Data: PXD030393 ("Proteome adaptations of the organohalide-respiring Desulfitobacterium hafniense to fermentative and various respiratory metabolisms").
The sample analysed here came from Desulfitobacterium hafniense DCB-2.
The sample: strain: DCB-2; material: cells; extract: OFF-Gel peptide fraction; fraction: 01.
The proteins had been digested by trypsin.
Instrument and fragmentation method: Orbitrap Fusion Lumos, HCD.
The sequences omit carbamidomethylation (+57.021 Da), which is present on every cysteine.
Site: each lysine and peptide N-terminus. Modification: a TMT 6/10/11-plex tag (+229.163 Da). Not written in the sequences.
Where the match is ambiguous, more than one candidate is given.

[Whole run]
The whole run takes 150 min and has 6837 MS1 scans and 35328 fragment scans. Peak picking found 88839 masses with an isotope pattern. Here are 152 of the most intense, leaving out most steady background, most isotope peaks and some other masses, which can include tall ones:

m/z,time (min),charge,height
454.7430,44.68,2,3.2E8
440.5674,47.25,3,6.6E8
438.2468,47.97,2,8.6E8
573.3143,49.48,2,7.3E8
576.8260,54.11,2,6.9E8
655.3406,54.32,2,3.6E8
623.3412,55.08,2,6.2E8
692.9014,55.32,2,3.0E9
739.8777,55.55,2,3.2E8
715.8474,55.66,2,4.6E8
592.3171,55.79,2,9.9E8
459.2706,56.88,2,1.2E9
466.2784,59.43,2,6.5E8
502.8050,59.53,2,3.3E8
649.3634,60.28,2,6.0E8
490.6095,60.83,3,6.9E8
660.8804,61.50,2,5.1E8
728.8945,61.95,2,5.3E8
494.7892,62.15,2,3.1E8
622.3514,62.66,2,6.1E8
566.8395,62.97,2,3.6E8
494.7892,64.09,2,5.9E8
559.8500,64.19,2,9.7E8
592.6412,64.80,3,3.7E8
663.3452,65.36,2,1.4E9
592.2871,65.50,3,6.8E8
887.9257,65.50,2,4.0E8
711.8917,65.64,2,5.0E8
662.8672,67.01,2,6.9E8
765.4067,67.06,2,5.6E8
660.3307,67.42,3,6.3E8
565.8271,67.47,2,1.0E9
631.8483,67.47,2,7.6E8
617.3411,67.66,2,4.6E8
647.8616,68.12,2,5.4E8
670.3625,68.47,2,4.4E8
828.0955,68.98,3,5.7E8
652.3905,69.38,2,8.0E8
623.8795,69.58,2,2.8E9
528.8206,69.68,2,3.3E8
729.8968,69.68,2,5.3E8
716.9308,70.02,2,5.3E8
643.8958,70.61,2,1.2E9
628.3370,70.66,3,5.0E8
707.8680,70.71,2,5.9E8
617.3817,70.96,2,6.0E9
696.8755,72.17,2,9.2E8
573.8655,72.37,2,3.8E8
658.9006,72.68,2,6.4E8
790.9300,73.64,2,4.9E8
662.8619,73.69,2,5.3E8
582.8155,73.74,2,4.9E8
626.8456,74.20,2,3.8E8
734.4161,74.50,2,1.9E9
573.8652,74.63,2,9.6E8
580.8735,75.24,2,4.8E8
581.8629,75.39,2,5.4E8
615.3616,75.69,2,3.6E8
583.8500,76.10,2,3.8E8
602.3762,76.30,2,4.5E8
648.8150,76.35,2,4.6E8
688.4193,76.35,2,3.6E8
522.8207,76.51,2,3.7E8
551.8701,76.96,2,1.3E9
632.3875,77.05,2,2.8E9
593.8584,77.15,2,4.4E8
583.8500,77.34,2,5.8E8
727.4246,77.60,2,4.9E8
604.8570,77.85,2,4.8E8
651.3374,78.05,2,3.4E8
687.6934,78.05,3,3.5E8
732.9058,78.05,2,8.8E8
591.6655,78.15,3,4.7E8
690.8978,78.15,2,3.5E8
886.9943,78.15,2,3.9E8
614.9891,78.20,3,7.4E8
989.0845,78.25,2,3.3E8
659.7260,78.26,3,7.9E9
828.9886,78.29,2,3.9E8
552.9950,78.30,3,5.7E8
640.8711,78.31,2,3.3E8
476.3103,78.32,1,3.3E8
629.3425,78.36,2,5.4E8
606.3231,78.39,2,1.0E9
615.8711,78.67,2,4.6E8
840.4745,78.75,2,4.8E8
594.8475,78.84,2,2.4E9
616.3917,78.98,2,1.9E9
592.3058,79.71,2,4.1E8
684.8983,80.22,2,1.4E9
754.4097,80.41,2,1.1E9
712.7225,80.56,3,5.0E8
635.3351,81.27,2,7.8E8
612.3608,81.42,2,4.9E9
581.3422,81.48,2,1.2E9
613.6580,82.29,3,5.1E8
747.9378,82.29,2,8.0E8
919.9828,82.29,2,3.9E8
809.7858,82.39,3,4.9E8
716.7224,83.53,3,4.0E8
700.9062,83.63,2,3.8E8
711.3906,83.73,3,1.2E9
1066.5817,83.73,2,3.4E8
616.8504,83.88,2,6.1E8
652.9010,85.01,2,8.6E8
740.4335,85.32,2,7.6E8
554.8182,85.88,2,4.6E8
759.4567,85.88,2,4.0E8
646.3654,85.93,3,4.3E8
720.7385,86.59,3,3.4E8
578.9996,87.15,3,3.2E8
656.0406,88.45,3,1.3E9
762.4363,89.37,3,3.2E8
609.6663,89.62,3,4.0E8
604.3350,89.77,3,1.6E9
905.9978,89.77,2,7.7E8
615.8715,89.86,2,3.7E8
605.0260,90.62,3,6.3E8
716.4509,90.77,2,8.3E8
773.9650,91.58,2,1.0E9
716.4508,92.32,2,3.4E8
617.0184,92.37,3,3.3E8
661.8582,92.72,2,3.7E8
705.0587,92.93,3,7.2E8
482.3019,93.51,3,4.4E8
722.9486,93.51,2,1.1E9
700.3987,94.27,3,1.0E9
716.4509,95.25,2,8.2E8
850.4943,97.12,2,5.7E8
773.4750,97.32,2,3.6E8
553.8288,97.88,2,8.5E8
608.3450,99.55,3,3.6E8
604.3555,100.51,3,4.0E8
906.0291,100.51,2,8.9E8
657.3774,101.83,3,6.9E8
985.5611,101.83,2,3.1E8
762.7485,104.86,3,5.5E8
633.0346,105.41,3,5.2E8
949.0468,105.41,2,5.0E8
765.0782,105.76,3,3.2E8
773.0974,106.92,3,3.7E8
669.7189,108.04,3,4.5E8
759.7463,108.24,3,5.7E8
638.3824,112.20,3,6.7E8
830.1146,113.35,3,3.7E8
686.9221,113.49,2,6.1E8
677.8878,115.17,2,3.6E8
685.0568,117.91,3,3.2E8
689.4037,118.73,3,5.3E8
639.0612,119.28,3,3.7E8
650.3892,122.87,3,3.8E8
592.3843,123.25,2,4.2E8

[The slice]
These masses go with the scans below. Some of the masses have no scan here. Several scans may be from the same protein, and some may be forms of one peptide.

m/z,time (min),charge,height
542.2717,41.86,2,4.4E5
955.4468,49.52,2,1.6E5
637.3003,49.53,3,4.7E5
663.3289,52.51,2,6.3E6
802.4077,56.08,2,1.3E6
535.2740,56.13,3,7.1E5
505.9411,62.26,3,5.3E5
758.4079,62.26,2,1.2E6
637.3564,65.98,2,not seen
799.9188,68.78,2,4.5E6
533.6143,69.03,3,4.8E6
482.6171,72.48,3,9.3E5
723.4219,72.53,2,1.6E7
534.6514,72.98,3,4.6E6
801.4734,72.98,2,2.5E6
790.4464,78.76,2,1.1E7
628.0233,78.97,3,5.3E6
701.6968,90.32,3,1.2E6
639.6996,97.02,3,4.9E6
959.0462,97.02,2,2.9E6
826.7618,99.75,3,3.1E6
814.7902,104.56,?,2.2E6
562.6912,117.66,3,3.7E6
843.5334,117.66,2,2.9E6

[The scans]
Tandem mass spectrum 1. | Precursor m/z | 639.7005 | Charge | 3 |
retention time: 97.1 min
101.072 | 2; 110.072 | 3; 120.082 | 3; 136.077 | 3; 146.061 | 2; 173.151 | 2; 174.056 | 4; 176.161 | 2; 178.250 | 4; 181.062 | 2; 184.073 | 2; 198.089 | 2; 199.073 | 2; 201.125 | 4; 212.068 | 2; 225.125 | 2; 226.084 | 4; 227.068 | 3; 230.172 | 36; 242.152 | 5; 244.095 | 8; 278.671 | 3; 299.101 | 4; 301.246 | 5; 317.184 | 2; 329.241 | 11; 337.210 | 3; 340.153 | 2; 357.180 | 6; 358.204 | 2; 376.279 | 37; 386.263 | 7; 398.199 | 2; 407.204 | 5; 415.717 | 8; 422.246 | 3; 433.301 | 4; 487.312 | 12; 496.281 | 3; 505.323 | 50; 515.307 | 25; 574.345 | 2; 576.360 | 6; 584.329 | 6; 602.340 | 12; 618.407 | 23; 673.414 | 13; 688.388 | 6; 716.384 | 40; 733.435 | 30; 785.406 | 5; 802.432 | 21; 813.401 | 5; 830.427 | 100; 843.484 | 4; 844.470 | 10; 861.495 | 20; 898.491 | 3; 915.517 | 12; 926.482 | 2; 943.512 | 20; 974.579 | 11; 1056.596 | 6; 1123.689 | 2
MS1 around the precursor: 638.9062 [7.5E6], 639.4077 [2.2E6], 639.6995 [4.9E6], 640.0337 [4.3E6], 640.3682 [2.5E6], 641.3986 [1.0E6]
Interpreted peaks:
m/z 376.279: y1 +K
m/z 505.323: y2 +E
m/z 618.407: y3 +I
m/z 733.435: y4 +D
m/z 861.495: y5 +Q
m/z 974.579: y6 +L
m/z 329.241: b1 +V
m/z 386.263: b2 +G
m/z 515.307: b3 +E
m/z 602.340: b4 +S
m/z 716.384: b5 +N
m/z 830.427: b6 +N
m/z 943.512: b7 +I
m/z 1056.596: b8 +L
m/z 843.484: y5-H2O
m/z 844.470: y5-NH3
m/z 422.246: y5-H2O++
m/z 584.329: b4-H2O
m/z 813.401: b6-NH3
m/z 926.482: b7-NH3
m/z 301.246: a1
m/z 487.312: a3
m/z 574.345: a4
m/z 688.388: a5
m/z 802.432: a6
m/z 915.517: a7
m/z 242.152: internal LQ
m/z 244.095: internal QD
m/z 357.180: internal LQD
m/z 101.072: Q immonium
m/z 230.172: intact tag
Potential peptides:
* VGESNNILQDIEK (secure)

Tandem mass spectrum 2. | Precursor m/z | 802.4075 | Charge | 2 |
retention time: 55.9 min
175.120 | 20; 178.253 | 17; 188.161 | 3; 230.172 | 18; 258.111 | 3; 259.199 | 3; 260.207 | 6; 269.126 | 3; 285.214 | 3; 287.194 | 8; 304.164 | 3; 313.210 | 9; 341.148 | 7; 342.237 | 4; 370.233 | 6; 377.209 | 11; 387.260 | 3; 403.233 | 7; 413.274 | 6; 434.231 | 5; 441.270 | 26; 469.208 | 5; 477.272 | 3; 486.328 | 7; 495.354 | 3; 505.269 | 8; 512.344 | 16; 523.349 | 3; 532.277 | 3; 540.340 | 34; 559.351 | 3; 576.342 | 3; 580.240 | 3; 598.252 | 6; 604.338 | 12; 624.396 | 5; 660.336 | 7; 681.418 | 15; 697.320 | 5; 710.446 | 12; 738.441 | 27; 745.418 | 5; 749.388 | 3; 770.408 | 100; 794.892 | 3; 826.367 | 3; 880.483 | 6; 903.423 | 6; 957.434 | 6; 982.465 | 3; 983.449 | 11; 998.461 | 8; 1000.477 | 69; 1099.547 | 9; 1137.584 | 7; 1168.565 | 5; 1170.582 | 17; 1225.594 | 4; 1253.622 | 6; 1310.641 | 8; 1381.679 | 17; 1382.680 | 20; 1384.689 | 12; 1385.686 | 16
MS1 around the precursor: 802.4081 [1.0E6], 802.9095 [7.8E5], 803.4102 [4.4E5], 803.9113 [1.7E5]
Interpreted peaks:
m/z 175.120: y1 +R
m/z 304.164: y2 +E
m/z 403.233: y3 +V
m/z 532.277: y4 +E
m/z 660.336: y5 +Q
m/z 903.423: y8 +GGE
m/z 1000.477: y9 +P
m/z 1099.547: y10 +V
m/z 1170.582: y11 +A
m/z 287.194: b1 +G
m/z 434.231: b2 +M[+15.9949]
m/z 505.269: b3 +A
m/z 604.338: b4 +V
m/z 982.465: y9-H2O
m/z 983.449: y9-NH3
m/z 1253.622: y12-CH4SO
m/z 370.233: b2-CH4SO
m/z 441.270: b3-CH4SO
m/z 540.340: b4-CH4SO
m/z 880.483: b8-CH4SO
m/z 1137.584: b10-CH4SO
m/z 259.199: a1
m/z 477.272: a3
m/z 576.342: a4
m/z 770.408: precursor-CH4SO++
m/z 341.148: internal PGGE
m/z 469.208: internal PGGEQ
m/z 598.252: internal PGGEQE
m/z 230.172: intact tag
Potential peptides:
* GM[+15.9949]AVPGGEQEVER (secure)

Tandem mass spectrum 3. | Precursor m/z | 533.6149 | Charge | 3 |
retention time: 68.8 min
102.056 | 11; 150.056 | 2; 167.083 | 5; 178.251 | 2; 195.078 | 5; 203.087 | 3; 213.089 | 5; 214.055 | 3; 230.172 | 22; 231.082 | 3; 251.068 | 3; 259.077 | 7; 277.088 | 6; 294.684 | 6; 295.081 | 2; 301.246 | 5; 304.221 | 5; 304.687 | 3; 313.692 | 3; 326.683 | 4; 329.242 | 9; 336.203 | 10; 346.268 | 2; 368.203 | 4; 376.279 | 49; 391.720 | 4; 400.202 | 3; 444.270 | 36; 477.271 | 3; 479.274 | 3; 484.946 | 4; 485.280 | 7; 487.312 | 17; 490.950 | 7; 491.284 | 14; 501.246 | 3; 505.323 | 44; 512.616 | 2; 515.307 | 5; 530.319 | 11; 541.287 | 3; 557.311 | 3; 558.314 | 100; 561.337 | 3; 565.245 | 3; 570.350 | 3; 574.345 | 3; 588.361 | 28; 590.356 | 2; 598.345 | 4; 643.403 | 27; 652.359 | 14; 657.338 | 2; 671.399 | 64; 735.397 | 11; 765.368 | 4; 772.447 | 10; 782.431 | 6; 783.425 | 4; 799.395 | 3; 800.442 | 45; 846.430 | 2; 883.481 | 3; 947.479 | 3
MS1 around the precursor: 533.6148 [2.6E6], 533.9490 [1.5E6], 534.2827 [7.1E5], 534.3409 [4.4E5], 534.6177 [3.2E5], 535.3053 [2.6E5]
Interpreted peaks:
m/z 376.279: y1 +K
m/z 505.323: y2 +E
m/z 652.359: y3 +M[+15.9949]
m/z 326.683: y3++
m/z 799.395: y4 +M[+15.9949]
m/z 400.202: y4++
m/z 329.242: b1 +V
m/z 444.270: b2 +D
m/z 558.314: b3 +N
m/z 671.399: b4 +L
m/z 800.442: b5 +E
m/z 947.479: b6 +M[+15.9949]
m/z 487.312: y2-H2O
m/z 588.361: y3-CH4SO
m/z 294.684: y3-CH4SO++
m/z 735.397: y4-CH4SO
m/z 368.203: y4-CH4SO++
m/z 541.287: b3-NH3
m/z 782.431: b5-H2O
m/z 883.481: b6-CH4SO
m/z 301.246: a1
m/z 530.319: a3
m/z 643.403: a4
m/z 772.447: a5
m/z 259.077: internal EM[+15.9949]-H2O
m/z 277.088: internal EM[+15.9949]
m/z 295.081: internal M[+15.9949]M[+15.9949]
m/z 102.056: E immonium
m/z 230.172: intact tag
Potential peptides:
* VDNLEM[+15.9949]M[+15.9949]EK (secure)

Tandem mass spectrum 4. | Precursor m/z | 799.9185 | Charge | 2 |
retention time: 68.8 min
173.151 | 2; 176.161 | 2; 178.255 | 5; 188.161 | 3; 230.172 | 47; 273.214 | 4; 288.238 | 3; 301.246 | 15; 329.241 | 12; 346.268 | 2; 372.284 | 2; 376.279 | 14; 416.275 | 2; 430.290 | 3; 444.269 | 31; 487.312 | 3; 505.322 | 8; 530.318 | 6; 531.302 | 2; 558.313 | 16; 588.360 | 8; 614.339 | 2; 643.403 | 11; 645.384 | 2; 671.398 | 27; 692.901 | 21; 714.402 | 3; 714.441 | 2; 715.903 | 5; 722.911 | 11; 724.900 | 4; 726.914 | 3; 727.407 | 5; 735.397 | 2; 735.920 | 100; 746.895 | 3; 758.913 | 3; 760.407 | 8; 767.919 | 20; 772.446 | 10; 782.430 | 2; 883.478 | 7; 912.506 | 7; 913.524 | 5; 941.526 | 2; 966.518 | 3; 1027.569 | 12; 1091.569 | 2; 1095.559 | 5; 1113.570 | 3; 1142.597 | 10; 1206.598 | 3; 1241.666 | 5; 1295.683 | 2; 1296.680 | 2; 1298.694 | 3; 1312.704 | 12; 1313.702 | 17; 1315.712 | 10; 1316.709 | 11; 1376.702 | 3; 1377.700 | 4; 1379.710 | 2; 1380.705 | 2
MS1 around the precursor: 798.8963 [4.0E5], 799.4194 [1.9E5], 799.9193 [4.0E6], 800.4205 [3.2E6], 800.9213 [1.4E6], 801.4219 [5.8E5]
Same neutral mass as scan 3, at another charge and at about the same time. Recurring here: that scan's b1, b2, b3, b4, y1 and y2.
Interpreted peaks:
m/z 376.279: y1 +K
m/z 505.322: y2 +E
m/z 329.241: b1 +V
m/z 444.269: b2 +D
m/z 558.313: b3 +N
m/z 671.398: b4 +L
m/z 487.312: y2-H2O
m/z 588.360: y3-CH4SO
m/z 735.397: y4-CH4SO
m/z 1091.569: y7-CH4SO
m/z 1206.598: y8-CH4SO
m/z 782.430: b5-H2O
m/z 883.478: b6-CH4SO
m/z 301.246: a1
m/z 416.275: a2
m/z 530.318: a3
m/z 643.403: a4
m/z 767.919: precursor-CH4SO++
m/z 230.172: intact tag
Potential peptides:
* VDNLEM[+15.9949]M[+15.9949]EK (secure)

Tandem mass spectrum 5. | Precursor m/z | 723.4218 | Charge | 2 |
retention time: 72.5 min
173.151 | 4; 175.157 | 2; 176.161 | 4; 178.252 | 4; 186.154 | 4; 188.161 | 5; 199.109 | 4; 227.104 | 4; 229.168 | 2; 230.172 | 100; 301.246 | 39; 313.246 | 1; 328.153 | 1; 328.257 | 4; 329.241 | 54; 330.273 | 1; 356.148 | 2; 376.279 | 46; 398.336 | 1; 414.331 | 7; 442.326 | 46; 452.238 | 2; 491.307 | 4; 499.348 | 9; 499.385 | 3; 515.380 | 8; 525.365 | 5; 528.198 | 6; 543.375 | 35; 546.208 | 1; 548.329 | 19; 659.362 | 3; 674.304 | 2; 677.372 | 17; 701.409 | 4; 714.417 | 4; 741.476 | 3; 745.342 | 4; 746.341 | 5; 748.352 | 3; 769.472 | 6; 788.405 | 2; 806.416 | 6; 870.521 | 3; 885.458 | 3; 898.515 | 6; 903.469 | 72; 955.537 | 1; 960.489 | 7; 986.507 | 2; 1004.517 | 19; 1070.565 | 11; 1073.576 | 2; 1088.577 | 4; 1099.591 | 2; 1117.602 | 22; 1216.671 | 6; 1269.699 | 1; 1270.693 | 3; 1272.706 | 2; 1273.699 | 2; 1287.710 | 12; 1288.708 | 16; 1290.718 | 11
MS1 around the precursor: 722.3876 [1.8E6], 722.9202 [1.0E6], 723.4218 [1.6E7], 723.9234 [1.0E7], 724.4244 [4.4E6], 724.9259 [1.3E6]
Interpreted peaks:
m/z 376.279: y1 +K
m/z 491.307: y2 +D
m/z 548.329: y3 +G
m/z 677.372: y4 +E
m/z 806.416: y5 +E
m/z 903.469: y6 +P
m/z 452.238: y6++
m/z 1004.517: y7 +T
m/z 1117.602: y8 +L
m/z 329.241: b1 +V
m/z 442.326: b2 +L
m/z 543.375: b3 +T
m/z 769.472: b5 +PE
m/z 898.515: b6 +E
m/z 955.537: b7 +G
m/z 1070.565: b8 +D
m/z 659.362: y4-H2O
m/z 788.405: y5-H2O
m/z 885.458: y6-H2O
m/z 986.507: y7-H2O
m/z 1099.591: y8-H2O
m/z 525.365: b3-H2O
m/z 301.246: a1
m/z 414.331: a2
m/z 515.380: a3
m/z 741.476: a5
m/z 870.521: a6
m/z 714.417: precursor-H2O++
m/z 199.109: internal TP
m/z 227.104: internal PE
m/z 328.153: internal TPE
m/z 356.148: internal PEE
m/z 528.198: internal PEEGD
m/z 230.172: intact tag
Potential peptides:
* VLTPEEGDK (secure)

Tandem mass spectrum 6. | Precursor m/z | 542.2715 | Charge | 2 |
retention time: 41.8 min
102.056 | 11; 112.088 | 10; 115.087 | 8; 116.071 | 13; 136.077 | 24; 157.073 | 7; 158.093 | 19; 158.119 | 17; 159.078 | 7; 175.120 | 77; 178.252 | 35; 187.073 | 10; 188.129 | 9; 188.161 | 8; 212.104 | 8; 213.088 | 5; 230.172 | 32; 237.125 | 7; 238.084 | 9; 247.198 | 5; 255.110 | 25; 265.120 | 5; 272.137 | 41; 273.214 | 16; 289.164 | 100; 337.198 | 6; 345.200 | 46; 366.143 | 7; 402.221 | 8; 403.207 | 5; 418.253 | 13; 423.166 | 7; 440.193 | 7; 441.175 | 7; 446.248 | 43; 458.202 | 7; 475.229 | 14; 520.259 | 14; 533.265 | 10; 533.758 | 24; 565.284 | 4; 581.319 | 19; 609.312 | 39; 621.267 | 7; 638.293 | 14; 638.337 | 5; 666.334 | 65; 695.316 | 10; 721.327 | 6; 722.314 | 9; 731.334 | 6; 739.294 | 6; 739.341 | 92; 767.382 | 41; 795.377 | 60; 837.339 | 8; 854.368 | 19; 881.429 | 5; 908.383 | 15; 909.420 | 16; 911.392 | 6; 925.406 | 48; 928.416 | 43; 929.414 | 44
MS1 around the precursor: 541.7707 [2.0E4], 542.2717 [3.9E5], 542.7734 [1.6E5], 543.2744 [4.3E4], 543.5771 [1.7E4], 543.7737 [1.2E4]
Interpreted peaks:
m/z 175.120: y1 +R
m/z 289.164: y2 +N
m/z 475.229: y4 +GE
m/z 638.293: y5 +Y
m/z 739.341: y6 +T
m/z 345.200: b1 +D
m/z 446.248: b2 +T
m/z 609.312: b3 +Y
m/z 666.334: b4 +G
m/z 795.377: b5 +E
m/z 909.420: b6 +N
m/z 158.093: y1-NH3
m/z 272.137: y2-NH3
m/z 458.202: y4-NH3
m/z 621.267: y5-NH3
m/z 721.327: y6-H2O
m/z 722.314: y6-NH3
m/z 418.253: a2
m/z 581.319: a3
m/z 638.337: a4
m/z 767.382: a5
m/z 881.429: a6
m/z 533.265: precursor-H2O++
m/z 533.758: precursor-NH3++
m/z 159.078: internal GE-CO
m/z 187.073: internal GE
m/z 237.125: internal TY-CO
m/z 265.120: internal TY
m/z 102.056: E immonium
m/z 112.088: R-NH3 immonium
m/z 136.077: Y immonium
m/z 230.172: intact tag
Potential peptides:
* DTYGENR (secure)

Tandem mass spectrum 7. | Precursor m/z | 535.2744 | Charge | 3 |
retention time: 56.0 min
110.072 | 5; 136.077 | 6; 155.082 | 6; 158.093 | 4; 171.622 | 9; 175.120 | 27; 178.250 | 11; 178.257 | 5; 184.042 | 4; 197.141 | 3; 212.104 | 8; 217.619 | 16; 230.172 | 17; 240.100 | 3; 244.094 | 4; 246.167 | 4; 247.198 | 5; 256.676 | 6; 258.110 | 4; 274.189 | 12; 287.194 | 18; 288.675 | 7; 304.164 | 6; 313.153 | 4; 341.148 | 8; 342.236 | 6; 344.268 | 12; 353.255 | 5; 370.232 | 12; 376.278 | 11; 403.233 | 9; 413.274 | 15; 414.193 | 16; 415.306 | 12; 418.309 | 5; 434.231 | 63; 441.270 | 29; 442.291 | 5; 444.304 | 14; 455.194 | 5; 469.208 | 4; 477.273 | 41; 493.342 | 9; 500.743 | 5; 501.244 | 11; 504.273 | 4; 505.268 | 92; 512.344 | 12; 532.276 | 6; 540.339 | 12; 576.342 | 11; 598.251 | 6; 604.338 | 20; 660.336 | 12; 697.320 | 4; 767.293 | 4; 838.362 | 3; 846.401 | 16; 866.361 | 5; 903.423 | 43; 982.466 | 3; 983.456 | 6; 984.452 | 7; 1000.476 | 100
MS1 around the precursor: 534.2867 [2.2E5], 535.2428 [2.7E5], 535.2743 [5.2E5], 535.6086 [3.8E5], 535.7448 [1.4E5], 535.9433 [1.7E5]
Same neutral mass as scan 2, in a different charge state and at about the same time. The peaks in common include that scan's b4, y1, y2, y3, y4, y5, y8 and y9.
Interpreted peaks:
m/z 175.120: y1 +R
m/z 304.164: y2 +E
m/z 403.233: y3 +V
m/z 532.276: y4 +E
m/z 660.336: y5 +Q
m/z 846.401: y7 +GE
m/z 903.423: y8 +G
m/z 1000.476: y9 +P
m/z 500.743: y9++
m/z 287.194: b1 +G
m/z 434.231: b2 +M[+15.9949]
m/z 505.268: b3 +A
m/z 604.338: b4 +V
m/z 158.093: y1-NH3
m/z 982.466: y9-H2O
m/z 983.456: y9-NH3
m/z 370.232: b2-CH4SO
m/z 441.270: b3-CH4SO
m/z 540.339: b4-CH4SO
m/z 477.273: a3
m/z 576.342: a4
m/z 155.082: internal PG
m/z 212.104: internal PGG
m/z 240.100: internal EQ-H2O
m/z 244.094: internal GGE
m/z 258.110: internal EQ
m/z 341.148: internal PGGE
m/z 469.208: internal PGGEQ
m/z 598.251: internal PGGEQE
m/z 230.172: intact tag
m/z 984.452: y9-NH3 13C
Potential peptides:
* GM[+15.9949]AVPGGEQEVER (secure)

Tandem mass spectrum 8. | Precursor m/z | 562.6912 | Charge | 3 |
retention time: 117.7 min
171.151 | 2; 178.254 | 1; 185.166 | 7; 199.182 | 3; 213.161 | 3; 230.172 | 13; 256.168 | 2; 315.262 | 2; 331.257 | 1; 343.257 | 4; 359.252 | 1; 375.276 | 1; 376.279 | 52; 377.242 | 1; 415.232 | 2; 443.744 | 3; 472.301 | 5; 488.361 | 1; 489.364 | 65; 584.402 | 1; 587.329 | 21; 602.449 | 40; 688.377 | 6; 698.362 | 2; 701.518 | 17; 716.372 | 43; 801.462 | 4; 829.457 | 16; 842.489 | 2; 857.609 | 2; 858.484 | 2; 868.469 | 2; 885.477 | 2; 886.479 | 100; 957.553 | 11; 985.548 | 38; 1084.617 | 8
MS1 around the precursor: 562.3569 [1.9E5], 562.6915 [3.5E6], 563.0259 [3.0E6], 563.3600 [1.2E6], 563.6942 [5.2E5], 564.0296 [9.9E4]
Interpreted peaks:
m/z 376.279: y1 +K
m/z 489.364: y2 +L
m/z 602.449: y3 +L
m/z 701.518: y4 +V
m/z 857.609: y6 +GV
m/z 343.257: b1 +L
m/z 472.301: b2 +E
m/z 587.329: b3 +D
m/z 716.372: b4 +E
m/z 829.457: b5 +L
m/z 886.479: b6 +G
m/z 985.548: b7 +V
m/z 1084.617: b8 +V
m/z 359.252: y1-NH3
m/z 698.362: b4-H2O
m/z 868.469: b6-H2O
m/z 315.262: a1
m/z 688.377: a4
m/z 801.462: a5
m/z 858.484: a6
m/z 957.553: a7
m/z 185.166: internal VL-CO
m/z 213.161: internal VL
m/z 256.168: internal GVV
m/z 230.172: intact tag
Potential peptides:
* LEDELGVVLLK (secure)

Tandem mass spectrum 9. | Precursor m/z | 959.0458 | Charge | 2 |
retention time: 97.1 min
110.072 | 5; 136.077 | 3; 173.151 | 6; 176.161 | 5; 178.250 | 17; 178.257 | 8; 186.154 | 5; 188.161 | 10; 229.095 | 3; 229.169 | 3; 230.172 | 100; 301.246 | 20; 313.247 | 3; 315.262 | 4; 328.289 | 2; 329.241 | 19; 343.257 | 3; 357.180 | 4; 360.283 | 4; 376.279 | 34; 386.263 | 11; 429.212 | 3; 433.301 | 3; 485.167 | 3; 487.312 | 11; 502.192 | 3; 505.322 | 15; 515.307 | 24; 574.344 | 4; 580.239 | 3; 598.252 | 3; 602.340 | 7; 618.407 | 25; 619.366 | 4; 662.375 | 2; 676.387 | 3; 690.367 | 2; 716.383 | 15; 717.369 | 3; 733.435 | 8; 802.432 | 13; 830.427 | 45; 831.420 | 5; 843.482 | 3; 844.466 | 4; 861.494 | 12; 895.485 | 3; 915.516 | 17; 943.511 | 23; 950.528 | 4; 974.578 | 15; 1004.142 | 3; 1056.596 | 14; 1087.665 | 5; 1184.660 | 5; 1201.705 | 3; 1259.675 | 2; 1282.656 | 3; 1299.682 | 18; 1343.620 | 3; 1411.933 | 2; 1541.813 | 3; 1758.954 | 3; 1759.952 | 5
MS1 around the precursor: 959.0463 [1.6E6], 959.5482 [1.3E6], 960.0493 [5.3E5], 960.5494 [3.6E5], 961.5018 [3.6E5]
The same neutral mass as scan 1, in a different charge state and at about the same time. The peaks in common include scan 1's b7, b8, y1, y2, y3, y4, y5 and y6.
Interpreted peaks:
m/z 376.279: y1 +K
m/z 505.322: y2 +E
m/z 618.407: y3 +I
m/z 733.435: y4 +D
m/z 861.494: y5 +Q
m/z 974.578: y6 +L
m/z 1087.665: y7 +I
m/z 1201.705: y8 +N
m/z 329.241: b1 +V
m/z 386.263: b2 +G
m/z 515.307: b3 +E
m/z 602.340: b4 +S
m/z 716.383: b5 +N
m/z 830.427: b6 +N
m/z 943.511: b7 +I
m/z 1056.596: b8 +L
m/z 1184.660: b9 +Q
m/z 1299.682: b10 +D
m/z 1541.813: b12 +IE
m/z 843.482: y5-H2O
m/z 844.466: y5-NH3
m/z 1282.656: b10-NH3
m/z 301.246: a1
m/z 487.312: a3
m/z 574.344: a4
m/z 802.432: a6
m/z 915.516: a7
m/z 950.528: precursor-NH3++
m/z 229.095: internal NN
m/z 357.180: internal LQD
m/z 429.212: internal SNNI
m/z 230.172: intact tag
Potential peptides:
* VGESNNILQDIEK (secure)

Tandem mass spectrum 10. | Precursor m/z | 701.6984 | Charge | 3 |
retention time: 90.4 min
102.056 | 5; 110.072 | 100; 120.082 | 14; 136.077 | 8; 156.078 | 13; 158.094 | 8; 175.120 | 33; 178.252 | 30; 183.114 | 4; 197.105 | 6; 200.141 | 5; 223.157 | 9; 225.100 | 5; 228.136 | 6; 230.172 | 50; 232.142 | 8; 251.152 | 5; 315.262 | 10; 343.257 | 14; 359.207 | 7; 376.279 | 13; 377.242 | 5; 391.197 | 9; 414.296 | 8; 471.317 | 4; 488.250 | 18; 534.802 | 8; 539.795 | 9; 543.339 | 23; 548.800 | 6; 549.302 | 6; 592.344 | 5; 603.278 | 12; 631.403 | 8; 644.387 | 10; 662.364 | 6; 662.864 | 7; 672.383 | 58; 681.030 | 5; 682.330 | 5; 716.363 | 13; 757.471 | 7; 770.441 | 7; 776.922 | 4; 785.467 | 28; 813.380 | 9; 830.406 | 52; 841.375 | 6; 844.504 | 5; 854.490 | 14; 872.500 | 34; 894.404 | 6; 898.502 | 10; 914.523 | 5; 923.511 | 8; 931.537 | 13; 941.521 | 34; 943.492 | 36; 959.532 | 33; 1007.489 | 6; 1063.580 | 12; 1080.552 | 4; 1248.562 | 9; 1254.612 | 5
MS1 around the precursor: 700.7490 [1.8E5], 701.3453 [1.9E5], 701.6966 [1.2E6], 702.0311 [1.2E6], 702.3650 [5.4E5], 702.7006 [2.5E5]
Interpreted peaks:
m/z 175.120: y1 +R
m/z 894.404: y7
m/z 1007.489: y8 +L
m/z 343.257: b1 +L
m/z 414.296: b2 +A
m/z 543.339: b3 +E
m/z 672.383: b4 +E
m/z 785.467: b5 +L
m/z 872.500: b6 +S
m/z 959.532: b7 +S
m/z 548.800: b8++ +H
m/z 662.364: b10++ +LN
m/z 158.094: y1-NH3
m/z 359.207: y3-CH4SO
m/z 488.250: y4-CH4SO
m/z 603.278: y5-CH4SO
m/z 716.363: y6-CH4SO
m/z 830.406: y7-CH4SO
m/z 943.492: y8-CH4SO
m/z 1080.552: y9-CH4SO
m/z 1254.612: y11-CH4SO
m/z 854.490: b6-H2O
m/z 941.521: b7-H2O
m/z 539.795: b8-H2O++
m/z 315.262: a1
m/z 644.387: a4
m/z 757.471: a5
m/z 844.504: a6
m/z 931.537: a7
m/z 197.105: internal SH-CO
m/z 200.141: internal LN-CO
m/z 223.157: internal HL-CO
m/z 225.100: internal SH
m/z 228.136: internal LN
m/z 251.152: internal HL
m/z 102.056: E immonium
m/z 110.072: H immonium
m/z 230.172: intact tag
m/z 549.302: b8++ 13C
m/z 662.864: b10++ 13C
Potential peptides:
* LAEELSSHLNIDETM[+15.9949]R (secure)

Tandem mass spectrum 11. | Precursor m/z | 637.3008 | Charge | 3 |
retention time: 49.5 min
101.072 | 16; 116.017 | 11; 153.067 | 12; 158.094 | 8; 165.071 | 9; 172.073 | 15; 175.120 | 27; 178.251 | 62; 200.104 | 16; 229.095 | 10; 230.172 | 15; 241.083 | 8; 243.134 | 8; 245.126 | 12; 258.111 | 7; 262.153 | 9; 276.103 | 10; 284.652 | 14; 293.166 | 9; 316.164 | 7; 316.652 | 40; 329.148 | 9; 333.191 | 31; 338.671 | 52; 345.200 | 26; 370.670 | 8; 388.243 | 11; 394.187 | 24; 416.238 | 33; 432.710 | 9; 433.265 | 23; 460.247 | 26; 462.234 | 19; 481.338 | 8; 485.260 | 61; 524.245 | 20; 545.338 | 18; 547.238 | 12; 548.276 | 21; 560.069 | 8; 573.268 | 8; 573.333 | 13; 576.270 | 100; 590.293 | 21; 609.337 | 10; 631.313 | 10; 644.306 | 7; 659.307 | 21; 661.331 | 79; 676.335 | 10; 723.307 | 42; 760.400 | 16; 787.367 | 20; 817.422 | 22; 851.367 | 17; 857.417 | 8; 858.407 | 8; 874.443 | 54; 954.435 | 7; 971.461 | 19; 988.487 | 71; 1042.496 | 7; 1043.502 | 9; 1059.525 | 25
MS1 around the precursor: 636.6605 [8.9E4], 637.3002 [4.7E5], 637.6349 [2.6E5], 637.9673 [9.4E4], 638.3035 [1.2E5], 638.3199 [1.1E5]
Interpreted peaks:
m/z 175.120: y1 +R
m/z 262.153: y2 +S
m/z 333.191: y3 +A
m/z 462.234: y4 +E
m/z 590.293: y5 +Q
m/z 661.331: y6 +A
m/z 760.400: y7 +V
m/z 817.422: y8 +G
m/z 874.443: y9 +G
m/z 988.487: y10 +N
m/z 1059.525: y11 +A
m/z 345.200: b1 +D
m/z 416.238: b2 +A
m/z 576.270: b3 +C
m/z 723.307: b4 +M[+15.9949]
m/z 851.367: b5 +Q
m/z 158.094: y1-NH3
m/z 245.126: y2-NH3
m/z 316.164: y3-NH3
m/z 573.268: y5-NH3
m/z 644.306: y6-NH3
m/z 857.417: y9-NH3
m/z 971.461: y10-NH3
m/z 1042.496: y11-NH3
m/z 659.307: y13-NH3++
m/z 787.367: b5-CH4SO
m/z 858.407: b6-CH4SO
m/z 388.243: a2
m/z 548.276: a3
m/z 172.073: internal NG
m/z 200.104: internal QA
m/z 229.095: internal NGG
m/z 258.111: internal QE
m/z 276.103: internal M[+15.9949]Q
m/z 329.148: internal AQE
m/z 101.072: Q immonium
m/z 230.172: intact tag
m/z 1043.502: y11-NH3 13C
Potential peptides:
* DACM[+15.9949]QANGGVAQEASR (secure)

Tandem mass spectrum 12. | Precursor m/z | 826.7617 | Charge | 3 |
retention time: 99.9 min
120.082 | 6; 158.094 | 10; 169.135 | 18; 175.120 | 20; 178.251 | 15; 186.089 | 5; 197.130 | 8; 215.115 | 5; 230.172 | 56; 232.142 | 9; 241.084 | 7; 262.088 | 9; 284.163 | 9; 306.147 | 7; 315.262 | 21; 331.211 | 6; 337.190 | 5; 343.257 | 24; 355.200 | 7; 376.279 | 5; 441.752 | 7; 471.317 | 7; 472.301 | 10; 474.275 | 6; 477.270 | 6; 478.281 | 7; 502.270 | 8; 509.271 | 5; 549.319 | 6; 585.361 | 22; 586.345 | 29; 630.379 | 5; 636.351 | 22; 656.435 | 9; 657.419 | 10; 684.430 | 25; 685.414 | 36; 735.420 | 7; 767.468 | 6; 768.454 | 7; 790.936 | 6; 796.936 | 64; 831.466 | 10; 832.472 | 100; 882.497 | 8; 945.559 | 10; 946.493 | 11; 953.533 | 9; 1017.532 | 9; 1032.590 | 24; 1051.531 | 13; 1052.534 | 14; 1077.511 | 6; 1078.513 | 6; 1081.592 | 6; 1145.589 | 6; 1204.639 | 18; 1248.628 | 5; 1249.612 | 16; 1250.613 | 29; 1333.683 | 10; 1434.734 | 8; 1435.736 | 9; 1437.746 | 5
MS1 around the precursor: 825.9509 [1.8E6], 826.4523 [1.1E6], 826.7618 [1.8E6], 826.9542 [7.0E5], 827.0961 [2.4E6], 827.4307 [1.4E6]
Interpreted peaks: -
Potential peptides: none found

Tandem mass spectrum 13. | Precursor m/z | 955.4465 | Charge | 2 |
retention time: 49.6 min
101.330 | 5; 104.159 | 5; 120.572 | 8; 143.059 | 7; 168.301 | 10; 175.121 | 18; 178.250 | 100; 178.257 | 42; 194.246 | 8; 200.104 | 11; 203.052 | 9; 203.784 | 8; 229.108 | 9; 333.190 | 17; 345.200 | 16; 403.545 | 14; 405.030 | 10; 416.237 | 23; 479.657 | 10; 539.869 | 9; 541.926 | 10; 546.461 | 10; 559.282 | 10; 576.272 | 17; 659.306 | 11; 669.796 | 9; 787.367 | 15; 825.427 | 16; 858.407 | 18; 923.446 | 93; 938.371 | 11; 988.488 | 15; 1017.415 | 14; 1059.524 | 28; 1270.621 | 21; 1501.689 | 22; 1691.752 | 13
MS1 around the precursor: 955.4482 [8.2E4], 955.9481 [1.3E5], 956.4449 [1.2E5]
Same neutral mass as scan 11, in a different charge state and at about the same time. Recurring here: that scan's b1, b2, b3, y1, y3, y10 and y11.
Interpreted peaks:
m/z 175.121: y1 +R
m/z 333.190: y3 +AS
m/z 988.488: y10
m/z 1059.524: y11 +A
m/z 345.200: b1 +D
m/z 416.237: b2 +A
m/z 576.272: b3 +C
m/z 1270.621: y13-CH4SO
m/z 659.306: y13-NH3++
m/z 1501.689: y15-CH4SO
m/z 787.367: b5-CH4SO
m/z 858.407: b6-CH4SO
m/z 923.446: precursor-CH4SO++
Potential peptides:
* DACM[+15.9949]QANGGVAQEASR (probable)

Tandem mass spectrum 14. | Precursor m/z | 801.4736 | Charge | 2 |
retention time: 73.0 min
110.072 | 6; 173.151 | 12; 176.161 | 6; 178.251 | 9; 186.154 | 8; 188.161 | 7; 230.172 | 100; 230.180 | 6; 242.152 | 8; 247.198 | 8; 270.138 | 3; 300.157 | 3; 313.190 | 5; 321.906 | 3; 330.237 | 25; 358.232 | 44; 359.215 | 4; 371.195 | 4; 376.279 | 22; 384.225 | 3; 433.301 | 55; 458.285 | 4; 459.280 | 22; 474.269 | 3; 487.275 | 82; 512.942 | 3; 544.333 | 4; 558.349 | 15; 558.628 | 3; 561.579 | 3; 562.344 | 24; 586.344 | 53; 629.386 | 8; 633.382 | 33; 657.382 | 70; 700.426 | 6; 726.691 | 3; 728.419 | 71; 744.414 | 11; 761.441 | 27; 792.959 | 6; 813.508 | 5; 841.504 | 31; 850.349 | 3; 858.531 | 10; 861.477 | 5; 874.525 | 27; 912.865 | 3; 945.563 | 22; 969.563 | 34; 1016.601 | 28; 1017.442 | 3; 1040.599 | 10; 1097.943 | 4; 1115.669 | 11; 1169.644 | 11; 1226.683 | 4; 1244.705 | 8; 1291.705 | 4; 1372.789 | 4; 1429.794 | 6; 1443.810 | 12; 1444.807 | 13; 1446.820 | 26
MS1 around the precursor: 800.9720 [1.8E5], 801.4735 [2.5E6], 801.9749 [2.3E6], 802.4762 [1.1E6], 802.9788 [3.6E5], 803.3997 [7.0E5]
Interpreted peaks:
m/z 376.279: y1 +K
m/z 433.301: y2 +G
m/z 562.344: y3 +E
m/z 633.382: y4 +A
m/z 761.441: y5 +Q
m/z 874.525: y6 +L
m/z 945.563: y7 +A
m/z 1016.601: y8 +A
m/z 1115.669: y9 +V
m/z 1244.705: y10 +E
m/z 358.232: b1 +Q
m/z 487.275: b2 +E
m/z 586.344: b3 +V
m/z 657.382: b4 +A
m/z 728.419: b5 +A
m/z 841.504: b6 +L
m/z 969.563: b7 +Q
m/z 1040.599: b8 +A
m/z 1169.644: b9 +E
m/z 544.333: y3-H2O
m/z 744.414: y5-NH3
m/z 330.237: a1
m/z 459.280: a2
m/z 558.349: a3
m/z 629.386: a4
m/z 700.426: a5
m/z 813.508: a6
m/z 792.959: precursor-NH3++
m/z 242.152: internal LQ
m/z 300.157: internal EVA
m/z 313.190: internal ALQ
m/z 371.195: internal EVAA
m/z 384.225: internal AALQ
m/z 230.172: intact tag
Potential peptides:
* QEVAALQAEGK (secure)

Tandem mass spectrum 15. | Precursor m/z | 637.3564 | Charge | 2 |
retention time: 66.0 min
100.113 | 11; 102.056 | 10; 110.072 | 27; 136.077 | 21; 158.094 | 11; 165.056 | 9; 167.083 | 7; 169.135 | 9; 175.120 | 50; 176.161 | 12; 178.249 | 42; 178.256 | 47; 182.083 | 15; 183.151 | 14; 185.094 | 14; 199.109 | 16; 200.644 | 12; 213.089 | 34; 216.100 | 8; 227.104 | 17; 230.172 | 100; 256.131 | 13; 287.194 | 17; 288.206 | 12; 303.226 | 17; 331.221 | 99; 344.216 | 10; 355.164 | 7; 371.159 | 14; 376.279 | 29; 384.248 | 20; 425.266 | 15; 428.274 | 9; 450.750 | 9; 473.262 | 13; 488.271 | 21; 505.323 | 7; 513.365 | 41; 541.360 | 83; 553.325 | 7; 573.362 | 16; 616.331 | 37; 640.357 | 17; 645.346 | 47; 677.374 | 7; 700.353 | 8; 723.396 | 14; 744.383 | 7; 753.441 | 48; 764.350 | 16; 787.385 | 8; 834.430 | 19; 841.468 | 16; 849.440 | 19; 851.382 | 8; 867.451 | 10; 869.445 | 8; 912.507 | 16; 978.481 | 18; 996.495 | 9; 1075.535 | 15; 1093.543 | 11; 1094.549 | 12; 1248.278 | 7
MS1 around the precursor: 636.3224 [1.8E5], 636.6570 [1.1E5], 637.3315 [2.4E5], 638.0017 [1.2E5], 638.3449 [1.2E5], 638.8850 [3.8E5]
Interpreted peaks: -
Potential peptides: no reliable match

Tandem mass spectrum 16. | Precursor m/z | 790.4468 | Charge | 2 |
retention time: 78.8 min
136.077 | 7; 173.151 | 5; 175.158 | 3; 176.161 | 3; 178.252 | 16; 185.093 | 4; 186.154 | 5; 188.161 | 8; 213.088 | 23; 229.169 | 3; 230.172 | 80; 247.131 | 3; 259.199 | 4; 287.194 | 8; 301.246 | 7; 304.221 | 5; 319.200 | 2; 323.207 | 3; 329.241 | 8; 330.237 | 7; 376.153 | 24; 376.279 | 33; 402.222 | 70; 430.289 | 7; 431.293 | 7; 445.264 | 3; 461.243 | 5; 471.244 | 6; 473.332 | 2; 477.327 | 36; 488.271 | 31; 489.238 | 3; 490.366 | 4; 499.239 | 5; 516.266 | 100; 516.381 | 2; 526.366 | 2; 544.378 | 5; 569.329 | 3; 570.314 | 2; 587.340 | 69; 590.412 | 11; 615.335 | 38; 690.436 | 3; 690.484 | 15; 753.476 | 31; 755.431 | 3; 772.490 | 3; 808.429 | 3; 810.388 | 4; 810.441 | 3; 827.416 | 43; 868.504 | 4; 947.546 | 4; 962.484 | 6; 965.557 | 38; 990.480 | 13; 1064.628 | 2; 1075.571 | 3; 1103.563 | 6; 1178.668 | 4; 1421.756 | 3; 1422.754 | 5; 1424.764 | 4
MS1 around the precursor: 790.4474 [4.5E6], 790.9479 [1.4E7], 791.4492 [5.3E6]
Interpreted peaks:
m/z 376.279: y1 +K
m/z 477.327: y2 +T
m/z 590.412: y3 +I
m/z 753.476: y4 +Y
m/z 868.504: y5 +D
m/z 965.557: y6 +P
m/z 1064.628: y7 +V
m/z 1178.668: y8 +N
m/z 287.194: b1 +G
m/z 402.222: b2 +D
m/z 516.266: b3 +N
m/z 615.335: b4 +V
m/z 827.416: b6 +PD
m/z 990.480: b7 +Y
m/z 1103.563: b8 +I
m/z 947.546: y6-H2O
m/z 499.239: b3-NH3
m/z 810.388: b6-NH3
m/z 259.199: a1
m/z 488.271: a3
m/z 587.340: a4
m/z 962.484: a7
m/z 1075.571: a8
m/z 185.093: internal PD-CO
m/z 213.088: internal PD
m/z 376.153: internal PDY
m/z 489.238: internal PDYI
m/z 136.077: Y immonium
m/z 230.172: intact tag
Potential peptides:
* GDNVPDYITK (secure)

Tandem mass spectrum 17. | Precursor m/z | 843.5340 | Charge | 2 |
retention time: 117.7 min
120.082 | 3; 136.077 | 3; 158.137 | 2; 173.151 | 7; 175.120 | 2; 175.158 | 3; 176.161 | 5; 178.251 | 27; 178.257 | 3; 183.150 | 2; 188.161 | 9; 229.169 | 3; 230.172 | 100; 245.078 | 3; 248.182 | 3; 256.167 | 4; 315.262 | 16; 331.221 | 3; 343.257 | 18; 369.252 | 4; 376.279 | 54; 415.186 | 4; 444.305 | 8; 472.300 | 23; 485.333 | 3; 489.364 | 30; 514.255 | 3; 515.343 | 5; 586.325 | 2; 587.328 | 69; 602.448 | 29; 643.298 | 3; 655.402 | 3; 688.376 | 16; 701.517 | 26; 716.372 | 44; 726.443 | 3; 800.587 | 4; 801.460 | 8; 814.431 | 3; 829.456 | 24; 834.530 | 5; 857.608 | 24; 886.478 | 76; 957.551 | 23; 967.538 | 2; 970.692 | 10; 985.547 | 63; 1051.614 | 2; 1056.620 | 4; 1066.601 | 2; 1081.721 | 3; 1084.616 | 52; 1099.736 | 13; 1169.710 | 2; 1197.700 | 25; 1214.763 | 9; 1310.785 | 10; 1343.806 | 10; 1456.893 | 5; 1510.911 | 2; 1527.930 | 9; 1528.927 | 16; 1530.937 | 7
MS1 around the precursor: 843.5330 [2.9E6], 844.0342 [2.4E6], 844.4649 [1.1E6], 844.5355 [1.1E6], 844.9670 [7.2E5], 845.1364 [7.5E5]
Same neutral mass as scan 8, in a different charge state and at about the same time. Recurring here: that scan's b6, b7, b8, y1, y2, y3, y4 and y6.
Interpreted peaks:
m/z 376.279: y1 +K
m/z 489.364: y2 +L
m/z 602.448: y3 +L
m/z 701.517: y4 +V
m/z 800.587: y5 +V
m/z 857.608: y6 +G
m/z 970.692: y7 +L
m/z 1099.736: y8 +E
m/z 1214.763: y9 +D
m/z 1343.806: y10 +E
m/z 343.257: b1 +L
m/z 472.300: b2 +E
m/z 587.328: b3 +D
m/z 716.372: b4 +E
m/z 829.456: b5 +L
m/z 886.478: b6 +G
m/z 985.547: b7 +V
m/z 1084.616: b8 +V
m/z 1197.700: b9 +L
m/z 1310.785: b10 +L
m/z 1081.721: y8-H2O
m/z 967.538: b7-H2O
m/z 1066.601: b8-H2O
m/z 315.262: a1
m/z 444.305: a2
m/z 688.376: a4
m/z 801.460: a5
m/z 957.551: a7
m/z 1056.620: a8
m/z 1169.710: a9
m/z 834.530: precursor-H2O++
m/z 245.078: internal ED
m/z 256.167: internal GVV
m/z 369.252: internal LGVV
m/z 415.186: internal DELG
m/z 230.172: intact tag
Potential peptides:
* LEDELGVVLLK (secure)

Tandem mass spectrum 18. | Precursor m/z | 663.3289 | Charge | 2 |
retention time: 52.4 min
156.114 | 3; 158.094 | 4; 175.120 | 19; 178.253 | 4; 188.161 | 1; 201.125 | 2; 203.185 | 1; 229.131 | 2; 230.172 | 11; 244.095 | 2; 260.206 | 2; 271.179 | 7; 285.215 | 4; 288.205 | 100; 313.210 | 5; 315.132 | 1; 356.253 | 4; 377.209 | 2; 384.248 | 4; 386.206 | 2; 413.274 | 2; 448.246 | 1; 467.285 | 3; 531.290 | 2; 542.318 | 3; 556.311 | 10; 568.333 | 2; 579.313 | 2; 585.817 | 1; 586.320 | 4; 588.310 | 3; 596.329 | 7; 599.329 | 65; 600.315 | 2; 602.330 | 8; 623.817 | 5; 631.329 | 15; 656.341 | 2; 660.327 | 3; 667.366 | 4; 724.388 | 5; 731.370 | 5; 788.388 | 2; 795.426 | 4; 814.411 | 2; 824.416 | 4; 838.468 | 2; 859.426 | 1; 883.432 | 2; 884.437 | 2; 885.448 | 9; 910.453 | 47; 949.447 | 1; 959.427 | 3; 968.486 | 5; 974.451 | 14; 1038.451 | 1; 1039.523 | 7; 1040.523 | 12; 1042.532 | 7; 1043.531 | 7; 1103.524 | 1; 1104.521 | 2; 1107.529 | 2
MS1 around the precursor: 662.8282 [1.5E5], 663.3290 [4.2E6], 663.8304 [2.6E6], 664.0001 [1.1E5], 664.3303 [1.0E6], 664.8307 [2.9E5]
Interpreted peaks:
m/z 175.120: y1 +R
m/z 288.205: y2 +L
m/z 531.290: y5 +GAD
m/z 602.330: y6 +A
m/z 731.370: y7 +E
m/z 949.447: y9 +AM[+15.9949]
m/z 377.209: b1 +M[+15.9949]
m/z 448.246: b2 +A
m/z 1038.451: b8
m/z 158.094: y1-NH3
m/z 271.179: y2-NH3
m/z 386.206: y3-NH3
m/z 814.411: y8-CH4SO
m/z 885.448: y9-CH4SO
m/z 384.248: b2-CH4SO
m/z 660.327: b4-CH4SO
m/z 788.388: b6-CH4SO
m/z 859.426: b7-CH4SO
m/z 974.451: b8-CH4SO
m/z 631.329: precursor-CH4SO++
m/z 244.095: internal GAD
m/z 315.132: internal AGAD
m/z 230.172: intact tag
Potential peptides:
* M[+15.9949]AM[+15.9949]EAGADLR (secure)

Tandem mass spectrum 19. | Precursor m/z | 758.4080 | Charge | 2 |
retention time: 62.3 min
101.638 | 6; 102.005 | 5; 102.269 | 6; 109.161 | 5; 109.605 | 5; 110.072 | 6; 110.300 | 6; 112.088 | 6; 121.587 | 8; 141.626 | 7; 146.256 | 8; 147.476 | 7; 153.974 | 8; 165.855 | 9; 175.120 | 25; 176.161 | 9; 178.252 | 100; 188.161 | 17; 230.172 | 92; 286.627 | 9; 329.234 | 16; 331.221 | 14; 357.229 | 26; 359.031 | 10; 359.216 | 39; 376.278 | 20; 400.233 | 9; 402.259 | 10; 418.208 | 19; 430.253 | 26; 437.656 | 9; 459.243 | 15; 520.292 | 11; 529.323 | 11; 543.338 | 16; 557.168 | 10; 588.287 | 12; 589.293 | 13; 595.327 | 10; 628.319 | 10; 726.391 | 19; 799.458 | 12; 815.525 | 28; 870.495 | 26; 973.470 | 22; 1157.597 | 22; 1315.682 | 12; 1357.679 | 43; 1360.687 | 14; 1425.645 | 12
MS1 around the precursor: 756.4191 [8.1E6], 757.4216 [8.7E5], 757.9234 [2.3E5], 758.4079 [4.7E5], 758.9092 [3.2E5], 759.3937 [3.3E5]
Interpreted peaks:
m/z 175.120: y1 +R
m/z 418.208: y3 +NE
m/z 973.470: y9
m/z 1157.597: y11 +AL
m/z 359.216: b1 +E
m/z 430.253: b2 +A
m/z 543.338: b3 +L
m/z 799.458: b6 +AQG
m/z 870.495: b7 +A
m/z 331.221: a1
m/z 402.259: a2
m/z 112.088: R-NH3 immonium
m/z 230.172: intact tag
Potential peptides:
* EALAQGAVENER (probable)

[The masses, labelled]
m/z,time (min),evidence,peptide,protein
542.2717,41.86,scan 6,DTYGENR,Fumarate reductase/succinate dehydrogenase flavoprotein domain protein (B8FWV5)
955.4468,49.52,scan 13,DACM[+15.9949]QANGGVAQEASR,Transposase IS3/IS911 family protein (B8FVQ4)
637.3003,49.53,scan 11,DACM[+15.9949]QANGGVAQEASR,Transposase IS3/IS911 family protein (B8FVQ4)
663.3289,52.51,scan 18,M[+15.9949]AM[+15.9949]EAGADLR,Fumarate reductase/succinate dehydrogenase flavoprotein domain protein (B8FWV5)
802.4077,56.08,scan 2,GM[+15.9949]AVPGGEQEVER,Transposase IS3/IS911 family protein (B8FVQ4)
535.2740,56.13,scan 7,GM[+15.9949]AVPGGEQEVER,Transposase IS3/IS911 family protein (B8FVQ4)
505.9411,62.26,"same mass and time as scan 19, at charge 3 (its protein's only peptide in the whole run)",EALAQGAVENER,2-hydroxyglutaryl-CoA dehydratase D-component (B8FPN9) (rests on one peptide)
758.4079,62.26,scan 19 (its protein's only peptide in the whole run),EALAQGAVENER,2-hydroxyglutaryl-CoA dehydratase D-component (B8FPN9) (rests on one peptide)
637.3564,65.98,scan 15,no label,-
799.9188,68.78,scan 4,VDNLEM[+15.9949]M[+15.9949]EK,"Transcriptional regulator, LysR family (B8G0G9)"
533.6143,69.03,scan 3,VDNLEM[+15.9949]M[+15.9949]EK,"Transcriptional regulator, LysR family (B8G0G9)"
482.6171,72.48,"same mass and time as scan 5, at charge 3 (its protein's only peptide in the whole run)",VLTPEEGDK,Aspartate racemase (B8G1A4) (rests on one peptide)
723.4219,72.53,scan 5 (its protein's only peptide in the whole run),VLTPEEGDK,Aspartate racemase (B8G1A4) (rests on one peptide)
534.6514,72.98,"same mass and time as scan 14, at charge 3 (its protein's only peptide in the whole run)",QEVAALQAEGK,folD1 (rests on one peptide)
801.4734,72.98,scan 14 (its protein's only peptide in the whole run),QEVAALQAEGK,folD1 (rests on one peptide)
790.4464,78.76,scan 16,GDNVPDYITK,Fumarate reductase/succinate dehydrogenase flavoprotein domain protein (B8FWV5)
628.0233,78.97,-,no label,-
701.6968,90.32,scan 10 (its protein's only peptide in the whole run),LAEELSSHLNIDETM[+15.9949]R,Methyltransferase type 11 (B8FR67) (rests on one peptide)
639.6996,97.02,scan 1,VGESNNILQDIEK,"Transcriptional regulator, LysR family (B8G0G9)"
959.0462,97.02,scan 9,VGESNNILQDIEK,"Transcriptional regulator, LysR family (B8G0G9)"
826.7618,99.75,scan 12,no label,-
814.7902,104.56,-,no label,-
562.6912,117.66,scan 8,LEDELGVVLLK,"Transcriptional regulator, LysR family (B8G0G9)"
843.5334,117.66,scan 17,LEDELGVVLLK,"Transcriptional regulator, LysR family (B8G0G9)"

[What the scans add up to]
- Scans 1, 3, 4, 8, 9 and 17: 3 peptides of Transcriptional regulator, LysR family (Dhaf_4911, B8G0G9). These scans cover residues 39-49, 126-138 and 223-231 of its 303 residues.
- Scans 2, 7, 11 and 13: 2 peptides of Transposase IS3/IS911 family protein (Dhaf_4452, B8FVQ4). These scans cover residues 49-61 and 101-116 of its 165 residues.
- Scans 6, 16 and 18: 3 peptides of Fumarate reductase/succinate dehydrogenase flavoprotein domain protein (Dhaf_0777, B8FWV5). These scans cover residues 286-295, 374-380 and 405-414 of its 566 residues.